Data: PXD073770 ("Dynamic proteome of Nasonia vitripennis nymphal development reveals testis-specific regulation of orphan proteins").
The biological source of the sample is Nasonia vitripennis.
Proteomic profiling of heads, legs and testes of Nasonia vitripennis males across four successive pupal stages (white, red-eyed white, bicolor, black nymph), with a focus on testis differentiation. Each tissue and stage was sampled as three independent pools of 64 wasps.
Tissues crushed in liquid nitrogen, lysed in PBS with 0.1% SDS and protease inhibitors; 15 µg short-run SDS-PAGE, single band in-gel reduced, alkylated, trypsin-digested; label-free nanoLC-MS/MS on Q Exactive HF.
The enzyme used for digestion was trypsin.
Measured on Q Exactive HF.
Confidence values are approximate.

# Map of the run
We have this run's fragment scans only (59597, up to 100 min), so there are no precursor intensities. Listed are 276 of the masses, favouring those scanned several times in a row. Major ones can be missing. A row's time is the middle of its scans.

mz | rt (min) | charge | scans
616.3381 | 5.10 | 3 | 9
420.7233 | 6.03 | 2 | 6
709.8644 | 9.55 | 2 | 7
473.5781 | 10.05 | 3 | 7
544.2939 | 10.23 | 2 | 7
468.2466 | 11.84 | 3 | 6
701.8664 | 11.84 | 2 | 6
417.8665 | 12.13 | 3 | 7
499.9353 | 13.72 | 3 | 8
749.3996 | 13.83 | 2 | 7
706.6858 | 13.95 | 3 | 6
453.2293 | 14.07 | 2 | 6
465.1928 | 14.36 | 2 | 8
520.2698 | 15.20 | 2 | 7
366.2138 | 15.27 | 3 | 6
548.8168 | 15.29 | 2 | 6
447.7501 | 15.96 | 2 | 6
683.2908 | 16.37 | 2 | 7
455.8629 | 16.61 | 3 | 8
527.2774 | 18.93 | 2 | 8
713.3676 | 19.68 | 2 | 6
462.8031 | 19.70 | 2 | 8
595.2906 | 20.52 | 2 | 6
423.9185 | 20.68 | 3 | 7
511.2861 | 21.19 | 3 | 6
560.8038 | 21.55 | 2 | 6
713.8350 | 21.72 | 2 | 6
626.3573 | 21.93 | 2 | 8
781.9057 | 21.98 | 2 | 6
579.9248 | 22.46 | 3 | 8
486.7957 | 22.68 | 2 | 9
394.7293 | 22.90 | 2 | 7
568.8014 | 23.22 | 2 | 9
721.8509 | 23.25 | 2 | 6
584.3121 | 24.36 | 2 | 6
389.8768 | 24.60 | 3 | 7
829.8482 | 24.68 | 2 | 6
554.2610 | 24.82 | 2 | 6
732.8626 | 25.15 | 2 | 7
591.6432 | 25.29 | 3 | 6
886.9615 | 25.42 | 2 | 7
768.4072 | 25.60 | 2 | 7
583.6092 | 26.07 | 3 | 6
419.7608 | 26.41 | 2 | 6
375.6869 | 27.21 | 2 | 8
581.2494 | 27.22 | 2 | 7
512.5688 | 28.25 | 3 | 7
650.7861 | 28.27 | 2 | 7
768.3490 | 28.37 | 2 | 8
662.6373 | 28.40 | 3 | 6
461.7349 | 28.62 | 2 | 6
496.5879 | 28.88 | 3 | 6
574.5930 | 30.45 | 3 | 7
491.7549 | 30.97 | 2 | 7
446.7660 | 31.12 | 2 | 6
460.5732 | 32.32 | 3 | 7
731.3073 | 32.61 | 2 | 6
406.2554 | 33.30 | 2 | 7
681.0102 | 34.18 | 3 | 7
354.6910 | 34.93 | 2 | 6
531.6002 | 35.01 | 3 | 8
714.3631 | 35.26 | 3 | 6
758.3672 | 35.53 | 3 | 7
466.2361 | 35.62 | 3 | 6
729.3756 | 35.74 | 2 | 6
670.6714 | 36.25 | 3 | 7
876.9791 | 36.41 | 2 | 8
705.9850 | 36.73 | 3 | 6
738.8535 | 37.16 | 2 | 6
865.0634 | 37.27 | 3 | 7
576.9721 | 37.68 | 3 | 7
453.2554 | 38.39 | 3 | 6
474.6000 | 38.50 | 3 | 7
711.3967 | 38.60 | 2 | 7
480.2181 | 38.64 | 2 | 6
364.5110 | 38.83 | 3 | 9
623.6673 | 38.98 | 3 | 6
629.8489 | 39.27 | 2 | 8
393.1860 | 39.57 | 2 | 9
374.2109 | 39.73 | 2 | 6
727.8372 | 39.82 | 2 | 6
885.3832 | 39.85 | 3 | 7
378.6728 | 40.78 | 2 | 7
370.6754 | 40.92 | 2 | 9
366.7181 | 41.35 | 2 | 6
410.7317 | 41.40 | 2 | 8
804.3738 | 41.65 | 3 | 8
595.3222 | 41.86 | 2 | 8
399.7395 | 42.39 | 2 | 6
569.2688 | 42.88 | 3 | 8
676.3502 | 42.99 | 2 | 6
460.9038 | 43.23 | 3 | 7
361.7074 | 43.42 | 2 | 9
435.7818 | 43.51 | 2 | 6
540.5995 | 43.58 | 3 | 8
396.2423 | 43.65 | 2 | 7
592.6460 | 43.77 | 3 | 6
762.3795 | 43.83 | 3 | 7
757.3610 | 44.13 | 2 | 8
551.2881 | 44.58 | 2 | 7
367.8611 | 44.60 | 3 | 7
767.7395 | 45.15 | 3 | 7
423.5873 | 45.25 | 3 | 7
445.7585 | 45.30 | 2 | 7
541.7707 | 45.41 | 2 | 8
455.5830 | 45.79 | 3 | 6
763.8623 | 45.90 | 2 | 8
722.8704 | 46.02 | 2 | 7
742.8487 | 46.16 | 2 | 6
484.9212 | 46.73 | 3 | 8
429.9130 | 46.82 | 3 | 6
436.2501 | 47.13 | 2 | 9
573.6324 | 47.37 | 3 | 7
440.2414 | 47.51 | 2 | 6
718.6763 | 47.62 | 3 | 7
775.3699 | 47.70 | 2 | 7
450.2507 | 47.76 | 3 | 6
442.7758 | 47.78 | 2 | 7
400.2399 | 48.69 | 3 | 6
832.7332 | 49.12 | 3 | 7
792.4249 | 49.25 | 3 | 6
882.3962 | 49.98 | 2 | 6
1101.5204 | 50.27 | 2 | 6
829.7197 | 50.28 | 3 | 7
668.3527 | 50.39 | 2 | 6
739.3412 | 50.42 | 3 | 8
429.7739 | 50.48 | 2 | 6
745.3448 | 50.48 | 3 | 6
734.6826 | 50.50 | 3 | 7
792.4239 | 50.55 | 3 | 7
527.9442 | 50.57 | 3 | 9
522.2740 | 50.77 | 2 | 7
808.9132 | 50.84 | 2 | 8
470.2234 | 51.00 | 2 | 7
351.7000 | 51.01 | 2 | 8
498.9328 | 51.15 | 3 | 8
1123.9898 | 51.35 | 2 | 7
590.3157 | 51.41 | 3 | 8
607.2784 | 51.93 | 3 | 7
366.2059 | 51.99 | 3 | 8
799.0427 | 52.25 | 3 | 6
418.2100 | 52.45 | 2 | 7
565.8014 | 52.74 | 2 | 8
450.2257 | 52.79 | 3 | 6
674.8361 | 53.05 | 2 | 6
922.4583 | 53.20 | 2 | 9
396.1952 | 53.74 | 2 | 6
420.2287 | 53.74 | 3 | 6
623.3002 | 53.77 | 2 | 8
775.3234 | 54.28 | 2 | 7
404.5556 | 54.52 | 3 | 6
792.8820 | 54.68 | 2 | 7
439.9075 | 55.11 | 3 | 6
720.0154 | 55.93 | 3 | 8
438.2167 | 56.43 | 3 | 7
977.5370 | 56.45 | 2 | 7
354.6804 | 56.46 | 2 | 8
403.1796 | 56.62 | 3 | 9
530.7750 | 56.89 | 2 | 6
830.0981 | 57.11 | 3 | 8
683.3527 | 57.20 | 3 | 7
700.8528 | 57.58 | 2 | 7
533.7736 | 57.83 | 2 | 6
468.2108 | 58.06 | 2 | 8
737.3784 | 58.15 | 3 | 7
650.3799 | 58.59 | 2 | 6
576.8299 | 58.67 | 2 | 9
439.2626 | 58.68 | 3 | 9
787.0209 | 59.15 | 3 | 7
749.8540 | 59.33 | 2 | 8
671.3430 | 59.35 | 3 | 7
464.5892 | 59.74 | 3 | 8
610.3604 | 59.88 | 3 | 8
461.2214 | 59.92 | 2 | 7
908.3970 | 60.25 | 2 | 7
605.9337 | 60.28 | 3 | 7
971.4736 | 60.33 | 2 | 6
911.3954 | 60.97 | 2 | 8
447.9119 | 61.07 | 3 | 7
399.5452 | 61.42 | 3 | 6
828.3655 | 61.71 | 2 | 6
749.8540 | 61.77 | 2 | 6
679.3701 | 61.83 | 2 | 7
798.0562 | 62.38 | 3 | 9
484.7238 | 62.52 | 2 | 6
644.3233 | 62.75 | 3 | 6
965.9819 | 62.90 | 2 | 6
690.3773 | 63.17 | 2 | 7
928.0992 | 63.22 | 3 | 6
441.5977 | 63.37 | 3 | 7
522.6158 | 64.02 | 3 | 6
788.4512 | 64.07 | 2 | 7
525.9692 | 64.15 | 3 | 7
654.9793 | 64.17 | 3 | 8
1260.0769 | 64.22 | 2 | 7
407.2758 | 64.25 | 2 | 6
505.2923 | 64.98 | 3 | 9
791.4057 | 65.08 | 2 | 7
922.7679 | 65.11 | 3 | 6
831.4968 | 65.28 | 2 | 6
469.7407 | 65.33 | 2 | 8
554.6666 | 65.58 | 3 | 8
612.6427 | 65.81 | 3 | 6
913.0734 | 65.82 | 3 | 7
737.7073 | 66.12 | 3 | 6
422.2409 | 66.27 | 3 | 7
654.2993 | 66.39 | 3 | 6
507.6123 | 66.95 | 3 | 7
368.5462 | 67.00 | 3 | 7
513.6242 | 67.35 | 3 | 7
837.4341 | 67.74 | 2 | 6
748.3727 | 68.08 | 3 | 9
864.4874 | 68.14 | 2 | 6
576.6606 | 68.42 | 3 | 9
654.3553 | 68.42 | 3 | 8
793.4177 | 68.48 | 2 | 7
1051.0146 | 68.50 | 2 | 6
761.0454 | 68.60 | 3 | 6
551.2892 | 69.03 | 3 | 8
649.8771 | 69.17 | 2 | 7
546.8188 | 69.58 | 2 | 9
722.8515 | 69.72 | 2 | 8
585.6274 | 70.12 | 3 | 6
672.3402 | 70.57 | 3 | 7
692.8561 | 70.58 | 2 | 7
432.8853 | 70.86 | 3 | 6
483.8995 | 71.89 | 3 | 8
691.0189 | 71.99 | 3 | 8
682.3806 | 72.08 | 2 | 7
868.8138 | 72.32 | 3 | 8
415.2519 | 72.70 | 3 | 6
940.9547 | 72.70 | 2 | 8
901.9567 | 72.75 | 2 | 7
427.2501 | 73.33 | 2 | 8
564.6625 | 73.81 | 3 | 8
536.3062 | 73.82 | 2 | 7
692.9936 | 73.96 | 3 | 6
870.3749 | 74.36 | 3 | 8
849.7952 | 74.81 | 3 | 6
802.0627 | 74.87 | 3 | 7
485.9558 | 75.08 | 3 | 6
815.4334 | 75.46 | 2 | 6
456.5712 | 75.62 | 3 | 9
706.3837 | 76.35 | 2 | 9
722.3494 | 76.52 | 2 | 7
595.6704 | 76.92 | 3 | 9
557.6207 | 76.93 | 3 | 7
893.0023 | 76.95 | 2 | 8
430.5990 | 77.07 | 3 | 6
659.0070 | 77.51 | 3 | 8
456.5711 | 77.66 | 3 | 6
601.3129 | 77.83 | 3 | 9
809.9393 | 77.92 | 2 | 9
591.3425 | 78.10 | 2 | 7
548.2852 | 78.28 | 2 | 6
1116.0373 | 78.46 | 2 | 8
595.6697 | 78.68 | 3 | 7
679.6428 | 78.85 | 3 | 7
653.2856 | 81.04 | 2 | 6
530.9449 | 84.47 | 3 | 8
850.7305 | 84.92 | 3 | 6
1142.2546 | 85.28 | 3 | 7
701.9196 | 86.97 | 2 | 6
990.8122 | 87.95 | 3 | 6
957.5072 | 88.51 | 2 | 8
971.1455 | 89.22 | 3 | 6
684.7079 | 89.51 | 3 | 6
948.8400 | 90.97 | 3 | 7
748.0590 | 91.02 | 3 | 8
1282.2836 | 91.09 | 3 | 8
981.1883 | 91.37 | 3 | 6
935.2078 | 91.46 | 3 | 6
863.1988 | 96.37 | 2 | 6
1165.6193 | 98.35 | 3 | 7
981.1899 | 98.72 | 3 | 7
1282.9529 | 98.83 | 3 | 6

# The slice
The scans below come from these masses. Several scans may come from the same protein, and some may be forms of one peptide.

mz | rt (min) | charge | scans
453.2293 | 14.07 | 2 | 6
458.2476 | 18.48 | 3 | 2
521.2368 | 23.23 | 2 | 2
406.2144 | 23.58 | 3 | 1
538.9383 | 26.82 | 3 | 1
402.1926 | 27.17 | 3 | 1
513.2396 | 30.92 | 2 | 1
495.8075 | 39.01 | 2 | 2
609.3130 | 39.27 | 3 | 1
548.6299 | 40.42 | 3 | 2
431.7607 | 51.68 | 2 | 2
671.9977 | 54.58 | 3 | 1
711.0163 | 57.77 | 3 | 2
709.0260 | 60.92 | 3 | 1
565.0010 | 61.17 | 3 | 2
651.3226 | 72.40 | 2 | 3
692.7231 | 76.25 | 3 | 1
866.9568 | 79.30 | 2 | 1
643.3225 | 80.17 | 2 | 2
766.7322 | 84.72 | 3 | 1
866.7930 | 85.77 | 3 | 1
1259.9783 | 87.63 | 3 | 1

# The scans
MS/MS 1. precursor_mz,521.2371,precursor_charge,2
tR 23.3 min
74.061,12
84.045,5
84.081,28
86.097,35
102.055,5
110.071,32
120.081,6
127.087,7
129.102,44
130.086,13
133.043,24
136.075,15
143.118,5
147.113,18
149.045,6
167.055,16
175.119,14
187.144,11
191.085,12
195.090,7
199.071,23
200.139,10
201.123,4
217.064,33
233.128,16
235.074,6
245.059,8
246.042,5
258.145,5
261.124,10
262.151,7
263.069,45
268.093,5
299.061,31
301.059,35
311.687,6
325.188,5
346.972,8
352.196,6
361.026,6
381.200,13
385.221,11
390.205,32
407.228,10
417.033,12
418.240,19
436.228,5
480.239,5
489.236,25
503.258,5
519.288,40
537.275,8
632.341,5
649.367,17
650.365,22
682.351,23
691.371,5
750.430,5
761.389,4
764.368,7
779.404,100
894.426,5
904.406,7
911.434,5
Identified fragments: imm(T) = 74.061 | imm(Y) = 136.075 | y1 = 175.119 | b2-CH4SO = 199.071 | a2 = 235.074 | b2-H2O = 245.059 | int. TGV = 258.145 | y2 = 262.151 | b2 = 263.069 | y7-H2O²⁺ = 381.200 | y7²⁺ = 390.205 | y4 = 418.240 | prec-CH4SO²⁺ = 489.236 | y5 = 519.288 | y6 = 682.351 | y7-H2O = 761.389 | y7 = 779.404 | y8 = 894.426
Best candidate: M(ox)DPYTGVSR
P(correct): 99%

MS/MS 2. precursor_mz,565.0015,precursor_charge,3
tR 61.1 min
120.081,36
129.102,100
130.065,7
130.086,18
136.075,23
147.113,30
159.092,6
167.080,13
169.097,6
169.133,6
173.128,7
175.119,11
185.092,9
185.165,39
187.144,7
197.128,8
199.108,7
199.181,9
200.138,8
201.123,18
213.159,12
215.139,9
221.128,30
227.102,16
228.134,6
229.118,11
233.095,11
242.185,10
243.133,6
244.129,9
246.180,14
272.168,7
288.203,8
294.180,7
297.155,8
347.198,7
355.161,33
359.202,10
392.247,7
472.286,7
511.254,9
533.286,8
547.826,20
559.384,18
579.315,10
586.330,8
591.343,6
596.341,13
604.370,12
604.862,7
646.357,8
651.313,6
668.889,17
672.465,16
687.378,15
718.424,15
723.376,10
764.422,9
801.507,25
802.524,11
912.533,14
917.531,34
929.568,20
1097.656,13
Identified fragments: y1-H2O = 129.102 | y1-NH3 = 130.086 | y1 = 147.113 | b2 = 242.185 | y2 = 246.180 | int. QPA = 297.155 | b6²⁺ = 347.198 | int. PEQ = 355.161 | y7-H2O²⁺ = 392.247 | y5 = 559.384 | b5-NH3 = 579.315 | b5 = 596.341 | int. PEQPAQ = 651.313 | y12-H2O²⁺ = 668.889 | y6 = 672.465 | b7 = 764.422 | y7 = 801.507 | y8-NH3 = 912.533 | y8 = 929.568 | y10 = 1097.656
Best candidate: LKPEQPAQELSLIVK
P(correct): 99%

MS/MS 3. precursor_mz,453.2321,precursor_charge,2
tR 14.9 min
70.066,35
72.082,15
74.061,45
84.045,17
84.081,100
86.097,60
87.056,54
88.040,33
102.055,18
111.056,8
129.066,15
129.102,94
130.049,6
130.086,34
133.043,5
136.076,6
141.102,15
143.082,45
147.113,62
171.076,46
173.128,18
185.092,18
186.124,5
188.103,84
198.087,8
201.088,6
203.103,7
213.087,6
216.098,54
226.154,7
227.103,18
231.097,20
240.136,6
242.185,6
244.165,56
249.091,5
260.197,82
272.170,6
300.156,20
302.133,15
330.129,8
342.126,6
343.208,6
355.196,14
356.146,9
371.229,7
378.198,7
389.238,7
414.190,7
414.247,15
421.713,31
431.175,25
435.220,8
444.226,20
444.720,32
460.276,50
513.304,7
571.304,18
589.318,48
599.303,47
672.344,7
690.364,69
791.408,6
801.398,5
Identified fragments: imm(T) = 74.061 | imm(E-H2O) = 84.045 | imm(K-NH3) = 84.081 | imm(L/I) = 86.097 | a1 = 87.056 | imm(E) = 102.055 | y1-H2O = 129.102 | y1-NH3 = 130.086 | y1 = 147.113 | int. TT-H2O = 185.092 | a2 = 188.103 | b2-H2O = 198.087 | int. EA = 201.088 | int. TT = 203.103 | int. TE-H2O = 213.087 | b2 = 216.098 | int. TE = 231.097 | y2-H2O = 242.185 | y2 = 260.197 | int. TEA = 302.133 | int. EAE = 330.129 | y3-H2O = 371.229 | y3 = 389.238 | int. TEAE = 431.175 | prec-H2O²⁺ = 444.226 | prec-NH3²⁺ = 444.720 | y4 = 460.276 | y5-H2O = 571.304 | y5 = 589.318 | y6 = 690.364 | y7 = 791.408
Best candidate: NTTEAELK
P(correct): 99%

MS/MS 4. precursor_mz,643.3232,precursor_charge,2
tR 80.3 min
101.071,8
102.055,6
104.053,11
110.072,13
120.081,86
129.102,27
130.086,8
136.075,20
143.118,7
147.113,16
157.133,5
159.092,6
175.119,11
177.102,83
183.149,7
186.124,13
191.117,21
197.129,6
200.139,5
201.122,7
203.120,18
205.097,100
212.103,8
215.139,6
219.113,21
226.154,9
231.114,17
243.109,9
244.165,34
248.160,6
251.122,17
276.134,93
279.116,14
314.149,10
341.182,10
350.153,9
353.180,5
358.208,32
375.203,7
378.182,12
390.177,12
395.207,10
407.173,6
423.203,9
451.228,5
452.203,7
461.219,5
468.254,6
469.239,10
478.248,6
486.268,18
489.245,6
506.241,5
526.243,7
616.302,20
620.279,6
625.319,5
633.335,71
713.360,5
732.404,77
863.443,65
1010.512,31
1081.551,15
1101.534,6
Identified fragments: imm(Q) = 101.071 | imm(M) = 104.053 | imm(F) = 120.081 | y1-H2O = 129.102 | y1-NH3 = 130.086 | y1 = 147.113 | a2 = 177.102 | int. FA-CO = 191.117 | int. MV-CO = 203.120 | b2 = 205.097 | int. NP = 212.103 | int. FA = 219.113 | y2-H2O = 226.154 | int. MV = 231.114 | int. QN = 243.109 | y2 = 244.165 | int. FM-CO = 251.122 | b3 = 276.134 | int. FM = 279.116 | y3-NH3 = 341.182 | int. AFM = 350.153 | y3 = 358.208 | int. VFQ = 375.203 | int. FMV = 378.182 | int. FQN = 390.177 | a4 = 395.207 | b4 = 423.203 | y4-H2O = 468.254 | y4-NH3 = 469.239 | y4 = 486.268 | int. VFQN = 489.245 | int. MVFQ = 506.241 | y5 = 633.335 | y6 = 732.404 | y7 = 863.443 | y8 = 1010.512 | y9 = 1081.551
Best candidate: GFAFMVFQNPK
P(correct): 99%

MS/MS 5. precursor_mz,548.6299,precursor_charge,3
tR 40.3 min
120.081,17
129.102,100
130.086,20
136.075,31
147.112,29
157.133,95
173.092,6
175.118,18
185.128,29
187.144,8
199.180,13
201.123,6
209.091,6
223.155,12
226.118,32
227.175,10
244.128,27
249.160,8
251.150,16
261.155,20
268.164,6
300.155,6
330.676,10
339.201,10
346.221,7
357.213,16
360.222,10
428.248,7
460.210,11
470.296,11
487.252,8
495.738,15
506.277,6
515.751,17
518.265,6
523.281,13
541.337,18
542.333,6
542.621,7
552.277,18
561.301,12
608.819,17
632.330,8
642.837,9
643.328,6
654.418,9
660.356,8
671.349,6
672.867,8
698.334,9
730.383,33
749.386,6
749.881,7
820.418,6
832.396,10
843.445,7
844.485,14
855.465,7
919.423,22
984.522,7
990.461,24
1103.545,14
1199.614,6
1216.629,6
Identified fragments: y1-H2O = 129.102 | y1-NH3 = 130.086 | imm(Y) = 136.075 | y1 = 147.112 | a2 = 157.133 | b2 = 185.128 | int. LL-CO = 199.180 | int. LL = 227.175 | y2-NH3 = 244.128 | y2 = 261.155 | b3 = 300.155 | y5²⁺ = 330.676 | int. IDK = 357.213 | y3 = 360.222 | b4 = 428.248 | y8²⁺ = 460.210 | int. IDKL = 470.296 | y13³⁺ = 487.252 | y9²⁺ = 495.738 | y4 = 523.281 | b5 = 541.337 | prec-H2O³⁺ = 542.621 | y10²⁺ = 552.277 | b11²⁺ = 561.301 | y11²⁺ = 608.819 | b12²⁺ = 642.837 | y5-NH3 = 643.328 | b6 = 654.418 | y12²⁺ = 672.867 | y13²⁺ = 730.383 | b14²⁺ = 749.386 | b14²⁺ M+1 = 749.881 | y7 = 832.396 | y8 = 919.423 | b10 = 984.522 | y9 = 990.461 | y10 = 1103.545 | y11-NH3 = 1199.614 | y11 = 1216.629
Best candidate: AIDKLLASGDHYVNK
P(correct): 99%

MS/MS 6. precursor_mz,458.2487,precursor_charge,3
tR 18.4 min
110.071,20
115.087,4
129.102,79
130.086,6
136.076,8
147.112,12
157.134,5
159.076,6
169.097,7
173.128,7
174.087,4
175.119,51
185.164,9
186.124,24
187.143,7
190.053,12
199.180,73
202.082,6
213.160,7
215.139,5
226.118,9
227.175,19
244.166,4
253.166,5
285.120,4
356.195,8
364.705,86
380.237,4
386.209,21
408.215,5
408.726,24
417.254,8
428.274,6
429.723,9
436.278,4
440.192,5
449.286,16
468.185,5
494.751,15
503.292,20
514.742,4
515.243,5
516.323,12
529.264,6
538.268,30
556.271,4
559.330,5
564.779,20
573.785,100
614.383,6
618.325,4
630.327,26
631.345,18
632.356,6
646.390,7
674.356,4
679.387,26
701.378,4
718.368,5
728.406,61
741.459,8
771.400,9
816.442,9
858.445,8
Identified fragments: imm(H) = 110.071 | imm(Y) = 136.076 | int. AS = 159.076 | y1 = 175.119 | a2 = 199.180 | b2 = 227.175 | y6²⁺ = 408.726 | y3 = 417.254 | y8²⁺ = 494.751 | y4 = 516.323 | y9-H2O²⁺ = 529.264 | y9²⁺ = 538.268 | y10-H2O²⁺ = 564.779 | y10²⁺ = 573.785 | y11²⁺ = 630.327 | y5 = 679.387 | y6 = 816.442
Best candidate: LLASGDHYVNKR
P(correct): 99%

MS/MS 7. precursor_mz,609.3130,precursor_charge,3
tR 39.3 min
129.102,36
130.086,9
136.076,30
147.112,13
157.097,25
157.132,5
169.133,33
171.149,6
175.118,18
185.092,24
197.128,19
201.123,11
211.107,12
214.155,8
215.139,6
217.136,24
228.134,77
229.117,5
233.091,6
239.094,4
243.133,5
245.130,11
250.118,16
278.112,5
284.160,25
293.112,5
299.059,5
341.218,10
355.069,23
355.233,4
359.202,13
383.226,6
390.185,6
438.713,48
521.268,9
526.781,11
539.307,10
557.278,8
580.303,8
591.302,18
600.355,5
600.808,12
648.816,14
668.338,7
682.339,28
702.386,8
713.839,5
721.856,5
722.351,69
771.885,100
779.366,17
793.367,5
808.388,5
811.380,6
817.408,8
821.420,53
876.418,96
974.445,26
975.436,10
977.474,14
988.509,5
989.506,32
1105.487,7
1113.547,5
Identified fragments: a2 = 157.097 | y1 = 175.118 | b2 = 185.092 | b3 = 284.160 | a4 = 355.233 | b4 = 383.226 | y8²⁺ = 526.781 | y4 = 539.307 | y14³⁺ = 580.303 | y9²⁺ = 591.302 | y10²⁺ = 648.816 | y11-NH3²⁺ = 713.839 | y11²⁺ = 722.351 | y12²⁺ = 771.885 | y13²⁺ = 821.420
Best candidate: SPVVFDEERVEHQVR
P(correct): 99%
Likely interfering peptide: IMYEPTYSSK [z=2] - y1 = 147.112 | b2 = 245.130 | y6 = 682.339 | y7 = 811.380 | y8 = 974.445 | y9 = 1105.487

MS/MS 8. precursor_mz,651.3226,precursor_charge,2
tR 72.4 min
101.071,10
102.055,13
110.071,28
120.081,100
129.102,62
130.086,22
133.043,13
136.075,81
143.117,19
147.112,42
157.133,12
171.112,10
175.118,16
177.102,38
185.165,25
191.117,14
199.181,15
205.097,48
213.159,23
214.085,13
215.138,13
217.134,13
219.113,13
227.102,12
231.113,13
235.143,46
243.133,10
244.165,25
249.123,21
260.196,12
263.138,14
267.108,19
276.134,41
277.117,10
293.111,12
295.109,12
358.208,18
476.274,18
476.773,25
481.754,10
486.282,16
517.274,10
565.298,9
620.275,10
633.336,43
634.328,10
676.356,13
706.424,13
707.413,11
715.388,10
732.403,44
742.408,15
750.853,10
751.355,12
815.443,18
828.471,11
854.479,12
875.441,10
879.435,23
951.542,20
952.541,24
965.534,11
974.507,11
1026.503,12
Against scan 4, this peptide measures about 16.00 Da heavier. The peaks in common include that scan's b2, b3, y1, y2, y3, y5 and y6. Moved by the same mass: scan 4's y7 to 879.435, y8 to 1026.503.
Identified fragments: imm(Q) = 101.071 | imm(F) = 120.081 | y1-H2O = 129.102 | y1-NH3 = 130.086 | y1 = 147.112 | a2 = 177.102 | b2 = 205.097 | y2 = 244.165 | b3 = 276.134 | y3 = 358.208 | y5 = 633.336 | y6 = 732.403 | y7-CH4SO = 815.443 | y7 = 879.435 | y8 = 1026.503
Best candidate: GFAFM(ox)VFQNPK
P(correct): 99%

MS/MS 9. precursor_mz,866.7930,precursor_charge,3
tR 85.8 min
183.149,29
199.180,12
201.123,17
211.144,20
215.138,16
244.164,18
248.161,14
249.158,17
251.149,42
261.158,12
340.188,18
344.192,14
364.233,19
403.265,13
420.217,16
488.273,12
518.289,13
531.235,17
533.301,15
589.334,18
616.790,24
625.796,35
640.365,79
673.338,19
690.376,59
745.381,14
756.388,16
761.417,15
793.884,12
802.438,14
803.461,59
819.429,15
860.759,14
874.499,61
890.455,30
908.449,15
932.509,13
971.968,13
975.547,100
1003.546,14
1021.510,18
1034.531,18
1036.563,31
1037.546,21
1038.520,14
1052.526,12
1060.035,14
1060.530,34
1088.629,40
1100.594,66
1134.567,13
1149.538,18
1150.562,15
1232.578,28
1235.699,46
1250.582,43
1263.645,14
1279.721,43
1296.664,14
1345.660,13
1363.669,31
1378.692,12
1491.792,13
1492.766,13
Identified fragments: int. TI = 215.138 | int. IF = 261.158 | y3 = 403.265 | y9²⁺ = 488.273 | y4 = 518.289 | b5 = 531.235 | y5 = 589.334 | b11-H2O²⁺ = 616.790 | b11²⁺ = 625.796 | y6-NH3 = 673.338 | y6 = 690.376 | y7 = 803.461 | y8 = 874.499 | y9 = 975.547 | y10 = 1088.629 | b10 = 1149.538 | b11-H2O = 1232.578 | y11 = 1235.699 | b11 = 1250.582 | b12-H2O = 1345.660 | b12 = 1363.669
Best candidate: SSEQVFKDIDTIFLTAITADQKK
P(correct): 99%

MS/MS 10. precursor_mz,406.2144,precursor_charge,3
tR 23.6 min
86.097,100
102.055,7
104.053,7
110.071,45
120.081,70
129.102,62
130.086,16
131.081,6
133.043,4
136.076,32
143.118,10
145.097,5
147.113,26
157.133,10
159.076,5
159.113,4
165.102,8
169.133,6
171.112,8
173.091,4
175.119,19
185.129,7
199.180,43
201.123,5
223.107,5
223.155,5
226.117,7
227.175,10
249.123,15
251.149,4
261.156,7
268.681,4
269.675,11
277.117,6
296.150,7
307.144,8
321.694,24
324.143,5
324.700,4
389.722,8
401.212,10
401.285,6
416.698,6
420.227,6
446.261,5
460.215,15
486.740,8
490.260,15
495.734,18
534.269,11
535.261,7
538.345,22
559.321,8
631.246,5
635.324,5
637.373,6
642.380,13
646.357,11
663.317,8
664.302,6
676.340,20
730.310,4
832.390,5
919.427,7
Relative to scan 6, the neutral mass is about 156.10 Da lighter. Shared peaks include that scan's b2. Moved by the same mass, divided by the ion's charge: scan 6's y3 to 261.156 (y2 here), y8²⁺ to 416.698 (y7²⁺ here), y9²⁺ to 460.215 (y8²⁺ here), y10²⁺ to 495.734 (y9²⁺ here).
Identified fragments: imm(L/I) = 86.097 | imm(H) = 110.071 | y1-H2O = 129.102 | y1-NH3 = 130.086 | y2²⁺ = 131.081 | imm(Y) = 136.076 | y1 = 147.113 | int. LA-CO = 157.133 | int. AS = 159.076 | int. LA = 185.129 | a2 = 199.180 | b2 = 227.175 | y2 = 261.156 | y8³⁺ = 307.144 | y7²⁺ = 416.698 | y8²⁺ = 460.215 | y9²⁺ = 495.734 | b7-H2O = 676.340 | y7 = 832.390 | y8 = 919.427
Best candidate: LLASGDHYVNK
P(correct): 99%

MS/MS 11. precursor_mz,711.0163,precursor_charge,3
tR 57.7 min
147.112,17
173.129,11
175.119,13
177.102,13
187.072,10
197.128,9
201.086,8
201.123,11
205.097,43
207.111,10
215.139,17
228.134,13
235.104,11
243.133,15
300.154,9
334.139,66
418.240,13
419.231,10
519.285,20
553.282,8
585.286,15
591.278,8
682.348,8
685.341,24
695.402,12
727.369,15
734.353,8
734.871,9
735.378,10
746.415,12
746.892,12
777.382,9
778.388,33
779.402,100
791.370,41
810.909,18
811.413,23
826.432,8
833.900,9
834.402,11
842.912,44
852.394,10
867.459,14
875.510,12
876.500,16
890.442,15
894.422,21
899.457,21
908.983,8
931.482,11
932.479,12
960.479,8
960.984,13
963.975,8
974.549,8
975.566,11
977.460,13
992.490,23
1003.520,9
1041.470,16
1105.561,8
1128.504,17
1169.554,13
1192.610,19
Against scan 1, the neutral mass is about 1089.57 Da heavier. Recurring here: scan 1's y1, y4, y5, y6, y7 and y8.
Identified fragments: int. SI-CO = 173.129 | y1 = 175.119 | a2 = 177.102 | int. GE = 187.072 | int. SI = 201.123 | b2 = 205.097 | int. EI-CO = 215.139 | int. EI = 243.133 | int. GEI = 300.154 | b3 = 334.139 | y4 = 418.240 | y5 = 519.285 | y10-CH4SO²⁺ = 553.282 | y10²⁺ = 585.286 | y6 = 682.348 | y12²⁺ = 685.341 | y13²⁺ = 734.871 | y13²⁺ M+1 = 735.378 | y14²⁺ = 778.388 | y7 = 779.402 | y15-CH4SO²⁺ = 810.909 | y15-CH4SO²⁺ M+1 = 811.413 | y15-H2O²⁺ = 833.900 | y15-NH3²⁺ = 834.402 | y15²⁺ = 842.912 | y16-CH4SO²⁺ = 867.459 | y16-H2O²⁺ = 890.442 | y8 = 894.422 | y16²⁺ = 899.457 | y17²⁺ = 963.975 | y9-CH4SO = 977.460 | y18²⁺ = 992.490 | y9 = 1041.470 | y10-CH4SO = 1105.561 | y10 = 1169.554
Best candidate: FGEIESVSIKM(ox)DPYTGVSR
P(correct): 99%

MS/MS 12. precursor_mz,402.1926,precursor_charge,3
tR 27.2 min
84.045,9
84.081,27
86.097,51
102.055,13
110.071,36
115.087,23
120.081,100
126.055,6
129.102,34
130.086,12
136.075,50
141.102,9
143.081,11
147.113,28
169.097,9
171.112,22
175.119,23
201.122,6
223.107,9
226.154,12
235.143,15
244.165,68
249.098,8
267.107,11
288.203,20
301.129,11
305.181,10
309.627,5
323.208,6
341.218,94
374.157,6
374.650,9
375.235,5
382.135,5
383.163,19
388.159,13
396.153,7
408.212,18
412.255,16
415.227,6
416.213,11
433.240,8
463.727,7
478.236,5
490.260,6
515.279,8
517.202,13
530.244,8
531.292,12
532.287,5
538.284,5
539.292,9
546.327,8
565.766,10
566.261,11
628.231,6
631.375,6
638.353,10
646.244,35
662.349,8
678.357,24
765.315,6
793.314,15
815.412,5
Identified fragments: imm(E-H2O) = 84.045 | imm(K-NH3) = 84.081 | imm(E) = 102.055 | imm(H) = 110.071 | imm(F) = 120.081 | y1-H2O = 129.102 | y1-NH3 = 130.086 | imm(Y) = 136.075 | int. AP-CO = 141.102 | y1 = 147.113 | int. AP = 169.097 | y3²⁺ = 171.112 | a2 = 223.107 | y2-H2O = 226.154 | y2 = 244.165 | int. HE-H2O = 249.098 | int. HE = 267.107 | int. YH = 301.129 | y3-H2O = 323.208 | y3 = 341.218 | b3 = 388.159 | int. HEE = 396.153 | y4 = 412.255 | b4 = 517.202 | b5-H2O = 628.231 | b5 = 646.244 | a6 = 765.315 | b6 = 793.314
Best candidate: SYHEEFAPPK
P(correct): 99%

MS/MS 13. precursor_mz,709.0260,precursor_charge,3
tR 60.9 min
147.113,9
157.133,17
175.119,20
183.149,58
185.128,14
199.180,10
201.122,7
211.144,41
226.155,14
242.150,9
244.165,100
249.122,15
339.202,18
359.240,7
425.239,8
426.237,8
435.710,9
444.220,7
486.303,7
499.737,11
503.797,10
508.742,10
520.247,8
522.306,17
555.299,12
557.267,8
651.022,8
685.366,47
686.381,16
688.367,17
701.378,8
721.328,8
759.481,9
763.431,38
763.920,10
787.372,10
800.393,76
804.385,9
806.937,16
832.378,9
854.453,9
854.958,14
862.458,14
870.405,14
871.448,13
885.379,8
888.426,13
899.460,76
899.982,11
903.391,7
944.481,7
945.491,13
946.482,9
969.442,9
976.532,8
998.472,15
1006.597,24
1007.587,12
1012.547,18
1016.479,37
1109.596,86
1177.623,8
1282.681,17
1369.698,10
Identified fragments: a2 = 157.133 | y1 = 175.119 | int. PL-CO = 183.149 | b2 = 185.128 | int. PL = 211.144 | a3 = 244.165 | int. QPL = 339.202 | y3 = 359.240 | int. PLVD = 425.239 | b8-H2O²⁺ = 435.710 | b9-H2O²⁺ = 499.737 | b9²⁺ = 508.742 | y4 = 522.306 | y9²⁺ = 555.299 | b10²⁺ = 557.267 | y5 = 685.366 | b7 = 787.372 | y6 = 800.393 | b8-H2O = 870.405 | b8 = 888.426 | y7 = 899.460 | b9-H2O = 998.472 | y8 = 1012.547 | b9 = 1016.479 | y9 = 1109.596
Best candidate: LASYHSQTQPLVDYYALR
P(correct): 99%

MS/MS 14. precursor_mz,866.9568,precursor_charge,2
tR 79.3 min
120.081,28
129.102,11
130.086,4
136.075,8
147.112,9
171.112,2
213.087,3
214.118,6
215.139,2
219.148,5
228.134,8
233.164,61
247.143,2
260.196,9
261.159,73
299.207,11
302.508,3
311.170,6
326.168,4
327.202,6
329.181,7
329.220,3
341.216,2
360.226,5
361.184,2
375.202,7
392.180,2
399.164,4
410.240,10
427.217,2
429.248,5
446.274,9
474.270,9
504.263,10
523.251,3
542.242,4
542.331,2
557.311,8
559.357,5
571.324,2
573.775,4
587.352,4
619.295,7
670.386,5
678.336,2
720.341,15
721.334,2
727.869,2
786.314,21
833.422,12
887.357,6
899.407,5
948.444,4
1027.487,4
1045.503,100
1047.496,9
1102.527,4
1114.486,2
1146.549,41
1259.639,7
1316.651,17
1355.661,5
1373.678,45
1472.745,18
Identified fragments: imm(F) = 120.081 | y1-H2O = 129.102 | y1-NH3 = 130.086 | y1 = 147.112 | int. GL = 171.112 | int. PD = 213.087 | int. VGG = 214.118 | int. LT = 215.139 | int. FV-CO = 219.148 | int. GGL = 228.134 | a2 = 233.164 | int. FV = 247.143 | y2 = 260.196 | b2 = 261.159 | int. PDI = 326.168 | int. VGGL = 327.202 | int. GGLT = 329.181 | b3 = 360.226 | int. FVGG = 361.184 | int. LTPD = 427.217 | a5 = 446.274 | b5 = 474.270 | y4 = 504.263 | y9²⁺ = 523.251 | int. PDITD = 542.242 | a6 = 559.357 | y10²⁺ = 573.775 | b6 = 587.352 | y5 = 619.295 | b7-H2O = 670.386 | y13-H2O²⁺ = 678.336 | y6 = 720.341 | y14-H2O²⁺ = 727.869 | y7 = 833.422 | y8 = 948.444 | y9-H2O = 1027.487 | y9 = 1045.503 | y10 = 1146.549 | y11 = 1259.639 | y12 = 1316.651 | y13-H2O = 1355.661 | y13 = 1373.678 | y14 = 1472.745
Best candidate: IFVGGLTPDITDEDIK
P(correct): 99%

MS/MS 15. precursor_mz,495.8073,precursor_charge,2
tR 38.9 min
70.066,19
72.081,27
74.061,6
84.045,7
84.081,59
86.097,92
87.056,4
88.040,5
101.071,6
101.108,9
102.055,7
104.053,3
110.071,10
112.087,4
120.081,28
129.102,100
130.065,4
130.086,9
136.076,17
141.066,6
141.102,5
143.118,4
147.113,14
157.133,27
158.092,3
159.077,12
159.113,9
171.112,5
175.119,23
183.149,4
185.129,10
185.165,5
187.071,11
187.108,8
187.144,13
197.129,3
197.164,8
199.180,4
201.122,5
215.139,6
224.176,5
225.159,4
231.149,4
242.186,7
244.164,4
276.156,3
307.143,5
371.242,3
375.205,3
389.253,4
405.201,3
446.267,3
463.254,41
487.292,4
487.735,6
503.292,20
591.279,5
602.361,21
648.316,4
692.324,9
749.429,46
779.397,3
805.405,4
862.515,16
Identified fragments: imm(V) = 72.081 | imm(T) = 74.061 | imm(K-NH3) = 84.081 | imm(L/I) = 86.097 | a1 = 101.108 | imm(R-NH3) = 112.087 | imm(F) = 120.081 | y1-NH3 = 158.092 | y1 = 175.119 | b2-H2O = 224.176 | b2-NH3 = 225.159 | b2 = 242.186 | b3-H2O = 371.242 | b3 = 389.253 | y4 = 446.267 | prec-NH3²⁺ = 487.292 | y5 = 503.292 | b6 = 602.361 | y7 = 749.429 | y8 = 862.515
Best candidate: KLFVGGLTR
P(correct): 99%
Likely interfering peptide: GELTWEEK [z=2] - y1 = 147.113 | b2 = 187.071 | y2 = 276.156 | y3 = 405.201 | y4 = 591.279 | y5 = 692.324 | y6 = 805.405

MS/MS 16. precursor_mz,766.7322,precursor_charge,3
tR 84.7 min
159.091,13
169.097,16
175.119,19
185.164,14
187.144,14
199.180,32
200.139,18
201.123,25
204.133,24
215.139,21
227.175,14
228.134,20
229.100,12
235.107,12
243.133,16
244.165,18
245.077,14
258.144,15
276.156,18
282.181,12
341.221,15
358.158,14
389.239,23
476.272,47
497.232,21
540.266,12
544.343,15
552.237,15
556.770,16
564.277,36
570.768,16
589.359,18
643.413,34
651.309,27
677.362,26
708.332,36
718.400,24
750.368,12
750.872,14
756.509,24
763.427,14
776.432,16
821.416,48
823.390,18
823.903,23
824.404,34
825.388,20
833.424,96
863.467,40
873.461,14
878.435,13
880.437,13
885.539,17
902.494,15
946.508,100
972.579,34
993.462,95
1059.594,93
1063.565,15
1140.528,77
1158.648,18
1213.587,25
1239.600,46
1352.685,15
Identified fragments: int. LL-CO = 199.180 | int. IS = 201.123 | int. EI-CO = 215.139 | int. LL = 227.175 | int. GIG = 228.134 | int. EI = 243.133 | int. DE = 245.077 | y2-H2O = 258.144 | y2 = 276.156 | int. LDE = 358.158 | y3 = 389.239 | y4 = 476.272 | b10²⁺ = 497.232 | b5 = 552.237 | b11²⁺ = 570.768 | y5 = 589.359 | b6 = 651.309 | b7 = 708.332 | y6 = 718.400 | b8 = 821.416 | y7 = 833.424 | b9 = 878.435 | y8 = 946.508 | b10 = 993.462 | y9 = 1059.594 | b11 = 1140.528 | y10 = 1158.648 | b12 = 1239.600 | b13 = 1352.685
Best candidate: VAHDEVGIGDFVLLDEISLEK
P(correct): 99%

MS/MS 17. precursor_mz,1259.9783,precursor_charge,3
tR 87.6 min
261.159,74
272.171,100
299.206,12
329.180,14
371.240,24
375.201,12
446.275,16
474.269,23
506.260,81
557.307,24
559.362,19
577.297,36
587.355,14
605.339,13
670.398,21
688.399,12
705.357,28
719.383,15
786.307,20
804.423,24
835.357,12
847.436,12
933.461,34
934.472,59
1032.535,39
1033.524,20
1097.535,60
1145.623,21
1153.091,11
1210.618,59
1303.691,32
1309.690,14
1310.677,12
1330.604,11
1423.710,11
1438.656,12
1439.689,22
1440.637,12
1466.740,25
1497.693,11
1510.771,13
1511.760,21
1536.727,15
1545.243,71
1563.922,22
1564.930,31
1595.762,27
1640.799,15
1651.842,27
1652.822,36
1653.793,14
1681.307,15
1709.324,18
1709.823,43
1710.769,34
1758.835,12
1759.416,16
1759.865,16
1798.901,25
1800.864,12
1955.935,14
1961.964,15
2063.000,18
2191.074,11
Identified fragments: b2 = 261.159 | int. GGLT = 329.180 | a5 = 446.275 | b5 = 474.269 | y4 = 506.260 | a6 = 559.362 | y5 = 577.297 | b6 = 587.355 | b7-H2O = 670.398 | b7 = 688.399 | y6 = 705.357 | y7 = 804.423 | y8 = 933.461 | y8 M+1 = 934.472 | y9 = 1032.535 | y10 = 1145.623 | y12 = 1303.691 | y13 = 1466.740 | y27-NH3²⁺ = 1536.727 | y27²⁺ = 1545.243 | y28²⁺ = 1595.762 | y15 = 1651.842 | y31²⁺ = 1709.324 | y31²⁺ M+1 = 1709.823 | y16 = 1798.901 | y17 = 1961.964 | y18 = 2063.000 | y19 = 2191.074
Best candidate: IFVGGLTPDITDEDIKTYFGQYGTIVEVQAPFDK with an M+1 precursor
P(correct): 99%

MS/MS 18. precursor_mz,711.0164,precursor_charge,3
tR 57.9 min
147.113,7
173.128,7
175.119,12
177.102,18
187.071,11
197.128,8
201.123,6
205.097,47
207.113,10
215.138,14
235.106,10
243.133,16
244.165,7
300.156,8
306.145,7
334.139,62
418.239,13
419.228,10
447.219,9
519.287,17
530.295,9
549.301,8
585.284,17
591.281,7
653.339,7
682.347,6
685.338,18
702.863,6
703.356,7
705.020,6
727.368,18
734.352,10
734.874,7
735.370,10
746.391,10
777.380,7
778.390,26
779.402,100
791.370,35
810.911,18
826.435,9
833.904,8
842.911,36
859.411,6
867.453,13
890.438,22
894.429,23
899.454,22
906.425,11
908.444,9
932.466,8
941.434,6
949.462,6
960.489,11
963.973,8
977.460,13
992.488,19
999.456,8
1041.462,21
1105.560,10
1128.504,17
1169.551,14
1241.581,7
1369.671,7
The same precursor as scan 11 and at about the same time. Recurring here: scan 11's y10²⁺, y12²⁺, y13²⁺, y14²⁺, y15²⁺, y16²⁺, y17²⁺ and y18²⁺.
Identified fragments: int. SI-CO = 173.128 | y1 = 175.119 | a2 = 177.102 | int. GE = 187.071 | int. SI = 201.123 | b2 = 205.097 | int. EI-CO = 215.138 | int. EI = 243.133 | int. GEI = 300.156 | a3 = 306.145 | b3 = 334.139 | y4 = 418.239 | a4 = 419.228 | b4 = 447.219 | y5 = 519.287 | y10²⁺ = 585.284 | y12-CH4SO²⁺ = 653.339 | y6 = 682.347 | y12²⁺ = 685.338 | y13²⁺ = 734.874 | y13²⁺ M+1 = 735.370 | y14-CH4SO²⁺ = 746.391 | y14²⁺ = 778.390 | y7 = 779.402 | y15-CH4SO²⁺ = 810.911 | y15-H2O²⁺ = 833.904 | y15²⁺ = 842.911 | y16-CH4SO²⁺ = 867.453 | y8 = 894.429 | y16²⁺ = 899.454 | y18-CH4SO²⁺ = 960.489 | y17²⁺ = 963.973 | y9-CH4SO = 977.460 | y18²⁺ = 992.488 | y9 = 1041.462 | y10-CH4SO = 1105.560 | y10 = 1169.551 | y12 = 1369.671
Best candidate: FGEIESVSIKM(ox)DPYTGVSR
P(correct): 99%

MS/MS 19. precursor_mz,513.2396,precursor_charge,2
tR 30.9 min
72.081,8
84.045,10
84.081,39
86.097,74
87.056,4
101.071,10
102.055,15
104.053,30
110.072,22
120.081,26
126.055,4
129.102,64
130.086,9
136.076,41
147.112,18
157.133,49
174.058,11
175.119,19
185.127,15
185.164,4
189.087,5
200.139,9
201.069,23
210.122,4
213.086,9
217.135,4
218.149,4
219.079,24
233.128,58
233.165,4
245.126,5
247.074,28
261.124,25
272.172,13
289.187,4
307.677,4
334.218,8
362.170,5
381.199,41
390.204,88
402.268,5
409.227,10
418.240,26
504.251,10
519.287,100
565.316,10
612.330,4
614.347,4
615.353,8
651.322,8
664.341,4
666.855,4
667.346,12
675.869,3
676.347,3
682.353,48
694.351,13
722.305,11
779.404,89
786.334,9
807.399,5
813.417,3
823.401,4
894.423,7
Compared with scan 1, the neutral mass is about 16.00 Da lighter. Recurring here: that scan's y1, y4, y5, y6, y7, y7²⁺ and y8. Shifted by that mass: that scan's b2 to 247.074.
Identified fragments: imm(V) = 72.081 | imm(M) = 104.053 | imm(Y) = 136.076 | y1 = 175.119 | int. DP = 213.086 | a2 = 219.079 | int. PY-CO = 233.128 | y2-NH3 = 245.126 | b2 = 247.074 | int. PY = 261.124 | int. PYT = 362.170 | y7-H2O²⁺ = 381.199 | y7²⁺ = 390.204 | y4 = 418.240 | y5 = 519.287 | y6-H2O = 664.341 | y6 = 682.353 | y7 = 779.404 | y8 = 894.423
Best candidate: MDPYTGVSR
P(correct): 99%

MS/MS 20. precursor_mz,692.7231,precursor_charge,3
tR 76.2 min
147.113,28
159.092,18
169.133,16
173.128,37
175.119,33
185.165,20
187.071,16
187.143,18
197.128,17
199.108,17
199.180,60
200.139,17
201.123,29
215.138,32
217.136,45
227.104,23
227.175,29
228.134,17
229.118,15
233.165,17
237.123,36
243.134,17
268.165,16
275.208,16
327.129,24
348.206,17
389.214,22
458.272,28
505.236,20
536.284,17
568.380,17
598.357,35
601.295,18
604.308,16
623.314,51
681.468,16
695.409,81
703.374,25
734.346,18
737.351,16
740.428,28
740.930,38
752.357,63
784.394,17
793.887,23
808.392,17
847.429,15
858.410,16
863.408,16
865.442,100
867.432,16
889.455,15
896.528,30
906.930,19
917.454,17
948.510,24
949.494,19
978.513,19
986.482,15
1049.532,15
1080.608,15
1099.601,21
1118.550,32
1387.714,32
Identified fragments: y1 = 147.113 | y2-H2O = 200.139 | y2-NH3 = 201.123 | y4 = 389.214 | y5 = 536.284 | b5 = 568.380 | y6 = 623.314 | b6 = 681.468 | y7-H2O = 734.346 | y7 = 752.357 | y8-H2O = 847.429 | y8 = 865.442 | b10-NH3 = 1080.608
Best candidate: VKNILIQSNSILESFGNAK with an M+1 precursor
P(correct): 95%

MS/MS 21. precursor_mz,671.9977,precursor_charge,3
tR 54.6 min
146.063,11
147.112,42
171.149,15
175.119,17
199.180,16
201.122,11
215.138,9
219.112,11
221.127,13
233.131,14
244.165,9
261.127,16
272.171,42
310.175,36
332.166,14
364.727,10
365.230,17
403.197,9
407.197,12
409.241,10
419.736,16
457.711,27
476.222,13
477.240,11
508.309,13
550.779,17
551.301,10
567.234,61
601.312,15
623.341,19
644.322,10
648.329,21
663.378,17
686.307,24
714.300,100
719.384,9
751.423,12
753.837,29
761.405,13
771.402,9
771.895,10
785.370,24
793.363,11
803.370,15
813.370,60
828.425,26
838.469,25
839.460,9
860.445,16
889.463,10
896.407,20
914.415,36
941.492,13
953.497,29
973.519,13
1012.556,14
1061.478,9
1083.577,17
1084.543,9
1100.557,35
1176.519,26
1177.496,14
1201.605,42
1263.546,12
Identified fragments: y1 = 147.112 | int. VT = 201.122 | y2 = 310.175 | b3 = 407.197 | y3 = 409.241 | y7²⁺ = 419.736 | b7²⁺ = 457.711 | y4 = 508.309 | y9²⁺ = 550.779 | b4 = 567.234 | y10²⁺ = 601.312 | y5 = 623.341 | a5 = 686.307 | b5 = 714.300 | y6 = 751.423 | b12²⁺ = 753.837 | a6 = 785.370 | b13²⁺ = 803.370 | b6 = 813.370 | y7 = 838.469 | b7-H2O = 896.407 | b7 = 914.415 | y8 = 953.497 | b8 = 1061.478 | y9 = 1100.557 | b9 = 1176.519 | y10 = 1201.605 | b10 = 1263.546
Best candidate: RSYC(cam)FVTFDSKDVVYK
P(correct): 99%

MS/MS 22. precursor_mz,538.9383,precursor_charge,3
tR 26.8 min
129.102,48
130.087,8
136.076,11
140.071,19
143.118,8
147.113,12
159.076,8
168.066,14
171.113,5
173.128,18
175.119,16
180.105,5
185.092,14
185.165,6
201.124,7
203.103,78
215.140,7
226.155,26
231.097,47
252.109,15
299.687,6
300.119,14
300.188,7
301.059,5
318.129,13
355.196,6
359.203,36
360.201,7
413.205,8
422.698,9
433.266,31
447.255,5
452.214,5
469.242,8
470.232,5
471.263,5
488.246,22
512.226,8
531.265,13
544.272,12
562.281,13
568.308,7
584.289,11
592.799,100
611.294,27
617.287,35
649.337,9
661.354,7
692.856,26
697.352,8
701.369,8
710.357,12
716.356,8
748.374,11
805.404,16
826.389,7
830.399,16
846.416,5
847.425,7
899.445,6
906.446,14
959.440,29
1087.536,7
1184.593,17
Identified fragments: int. SL-CO = 173.128 | y1 = 175.119 | y3²⁺ = 180.105 | int. PS = 185.092 | int. SL = 201.124 | a2 = 203.103 | int. PK = 226.155 | b2 = 231.097 | b3-H2O = 300.119 | b3 = 318.129 | int. PKE = 355.196 | y3 = 359.203 | b4-H2O = 413.205 | int. PKEN = 469.242 | y4-H2O = 470.232 | y4 = 488.246 | y9²⁺ = 544.272 | int. PKENV = 568.308 | y10-NH3²⁺ = 584.289 | y10²⁺ = 592.799 | y5 = 617.287 | y11²⁺ = 649.337 | y12²⁺ = 692.856 | int. PKENVE = 697.352 | y6 = 716.356 | y13-H2O²⁺ = 748.374 | y7 = 830.399 | b8 = 899.445 | y8 = 959.440 | y9 = 1087.536 | y10 = 1184.593
Best candidate: TESLPKENVEEPSR
P(correct): 99%
Likely interfering peptide: NHPYVVTGSVDQTAK [z=3] - y1 = 147.113 | b2 = 252.109 | y4 = 447.255 | b4 = 512.226 | y5 = 562.281 | b5 = 611.294 | y6 = 661.354 | b6 = 710.357 | y8 = 805.404 | y9 = 906.446

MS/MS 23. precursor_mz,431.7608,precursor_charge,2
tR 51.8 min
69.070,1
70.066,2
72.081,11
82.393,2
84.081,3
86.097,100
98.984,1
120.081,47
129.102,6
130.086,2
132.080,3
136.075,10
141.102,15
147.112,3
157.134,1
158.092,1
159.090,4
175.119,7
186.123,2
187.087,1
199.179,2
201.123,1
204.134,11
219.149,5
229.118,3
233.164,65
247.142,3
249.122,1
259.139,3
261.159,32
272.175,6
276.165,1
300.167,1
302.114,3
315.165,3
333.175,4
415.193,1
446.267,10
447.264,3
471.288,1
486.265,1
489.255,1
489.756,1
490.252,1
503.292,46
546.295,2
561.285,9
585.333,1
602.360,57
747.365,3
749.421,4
Relative to scan 15, the neutral mass is about 128.09 Da lighter. Shared peaks include scan 15's y1, y4, y5 and y7. Shifted by that mass: that scan's b3 to 261.159 (b2 here).
Identified fragments: imm(V) = 72.081 | imm(L/I) = 86.097 | imm(F) = 120.081 | y1-NH3 = 158.092 | y1 = 175.119 | int. FV-CO = 219.149 | a2 = 233.164 | int. FV = 247.142 | y2-NH3 = 259.139 | b2 = 261.159 | y2 = 276.165 | y4 = 446.267 | y5-NH3 = 486.265 | y5 = 503.292 | y6-NH3 = 585.333 | y6 = 602.360 | y7 = 749.421
Best candidate: LFVGGLTR
P(correct): 99%

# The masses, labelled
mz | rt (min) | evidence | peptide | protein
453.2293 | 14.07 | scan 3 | NTTEAELK | RRM domain-containing protein (A0A7M7H8J1)
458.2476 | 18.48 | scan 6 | LLASGDHYVNKR | RRM domain-containing protein (A0A7M7H8J1)
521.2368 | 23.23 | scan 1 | M(ox)DPYTGVSR | RRM domain-containing protein (A0A7M7H8J1)
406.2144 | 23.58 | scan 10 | LLASGDHYVNK | RRM domain-containing protein (A0A7M7H8J1)
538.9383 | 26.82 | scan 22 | TESLPKENVEEPSR | Adenylate kinase (A0A7M7GCY1)
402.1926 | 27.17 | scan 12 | SYHEEFAPPK | Adenylate kinase (A0A7M7GCY1)
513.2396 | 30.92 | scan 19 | MDPYTGVSR | RRM domain-containing protein (A0A7M7H8J1)
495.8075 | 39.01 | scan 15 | KLFVGGLTR | RRM domain-containing protein (A0A7M7H8J1)
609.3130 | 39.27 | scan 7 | SPVVFDEERVEHQVR | Myosin-IA (A0A7M7QSM4)
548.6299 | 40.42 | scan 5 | AIDKLLASGDHYVNK | RRM domain-containing protein (A0A7M7H8J1)
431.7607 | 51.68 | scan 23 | LFVGGLTR | RRM domain-containing protein (A0A7M7H8J1)
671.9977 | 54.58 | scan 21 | RSYC(cam)FVTFDSKDVVYK | RRM domain-containing protein (A0A7M7H8J1)
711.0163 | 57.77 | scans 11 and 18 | FGEIESVSIKM(ox)DPYTGVSR | RRM domain-containing protein (A0A7M7H8J1)
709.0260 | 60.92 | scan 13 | LASYHSQTQPLVDYYALR | Adenylate kinase (A0A7M7GCY1)
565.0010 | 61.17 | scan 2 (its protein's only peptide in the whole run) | LKPEQPAQELSLIVK | CHK kinase-like domain-containing protein (A0A7M7IUA3) (rests on one peptide)
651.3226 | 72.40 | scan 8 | GFAFM(ox)VFQNPK | RRM domain-containing protein (A0A7M7H8J1)
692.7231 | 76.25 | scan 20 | VKNILIQSNSILESFGNAK with an M+1 precursor | Myosin-IA (A0A7M7QSM4)
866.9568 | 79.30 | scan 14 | IFVGGLTPDITDEDIK | RRM domain-containing protein (A0A7M7H8J1)
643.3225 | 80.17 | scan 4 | GFAFMVFQNPK | RRM domain-containing protein (A0A7M7H8J1)
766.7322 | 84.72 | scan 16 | VAHDEVGIGDFVLLDEISLEK | Myosin-IA (A0A7M7QSM4)
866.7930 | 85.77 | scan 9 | SSEQVFKDIDTIFLTAITADQKK | Adenylate kinase (A0A7M7GCY1)
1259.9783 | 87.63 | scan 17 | IFVGGLTPDITDEDIKTYFGQYGTIVEVQAPFDK with an M+1 precursor | RRM domain-containing protein (A0A7M7H8J1)

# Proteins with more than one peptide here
- Scans 1, 3, 4, 5, 6, 8, 10, 11, 14, 15, 17, 18, 19, 21 and 23: 12 peptides of RRM domain-containing protein (100119193, A0A7M7H8J1). These scans cover residues 156-172, 178-223, 239-272 and 278-293 of its 392 residues.
- Scans 7, 16 and 20: 3 peptides of Myosin-IA (100122677, A0A7M7QSM4). These scans cover residues 2-22, 132-150 and 596-610 of its 1019 residues.
- Scans 9, 12, 13 and 22: 4 peptides of Adenylate kinase (100123971, A0A7M7GCY1). These scans cover residues 5-18, 155-164, 191-208 and 219-241 of its 249 residues.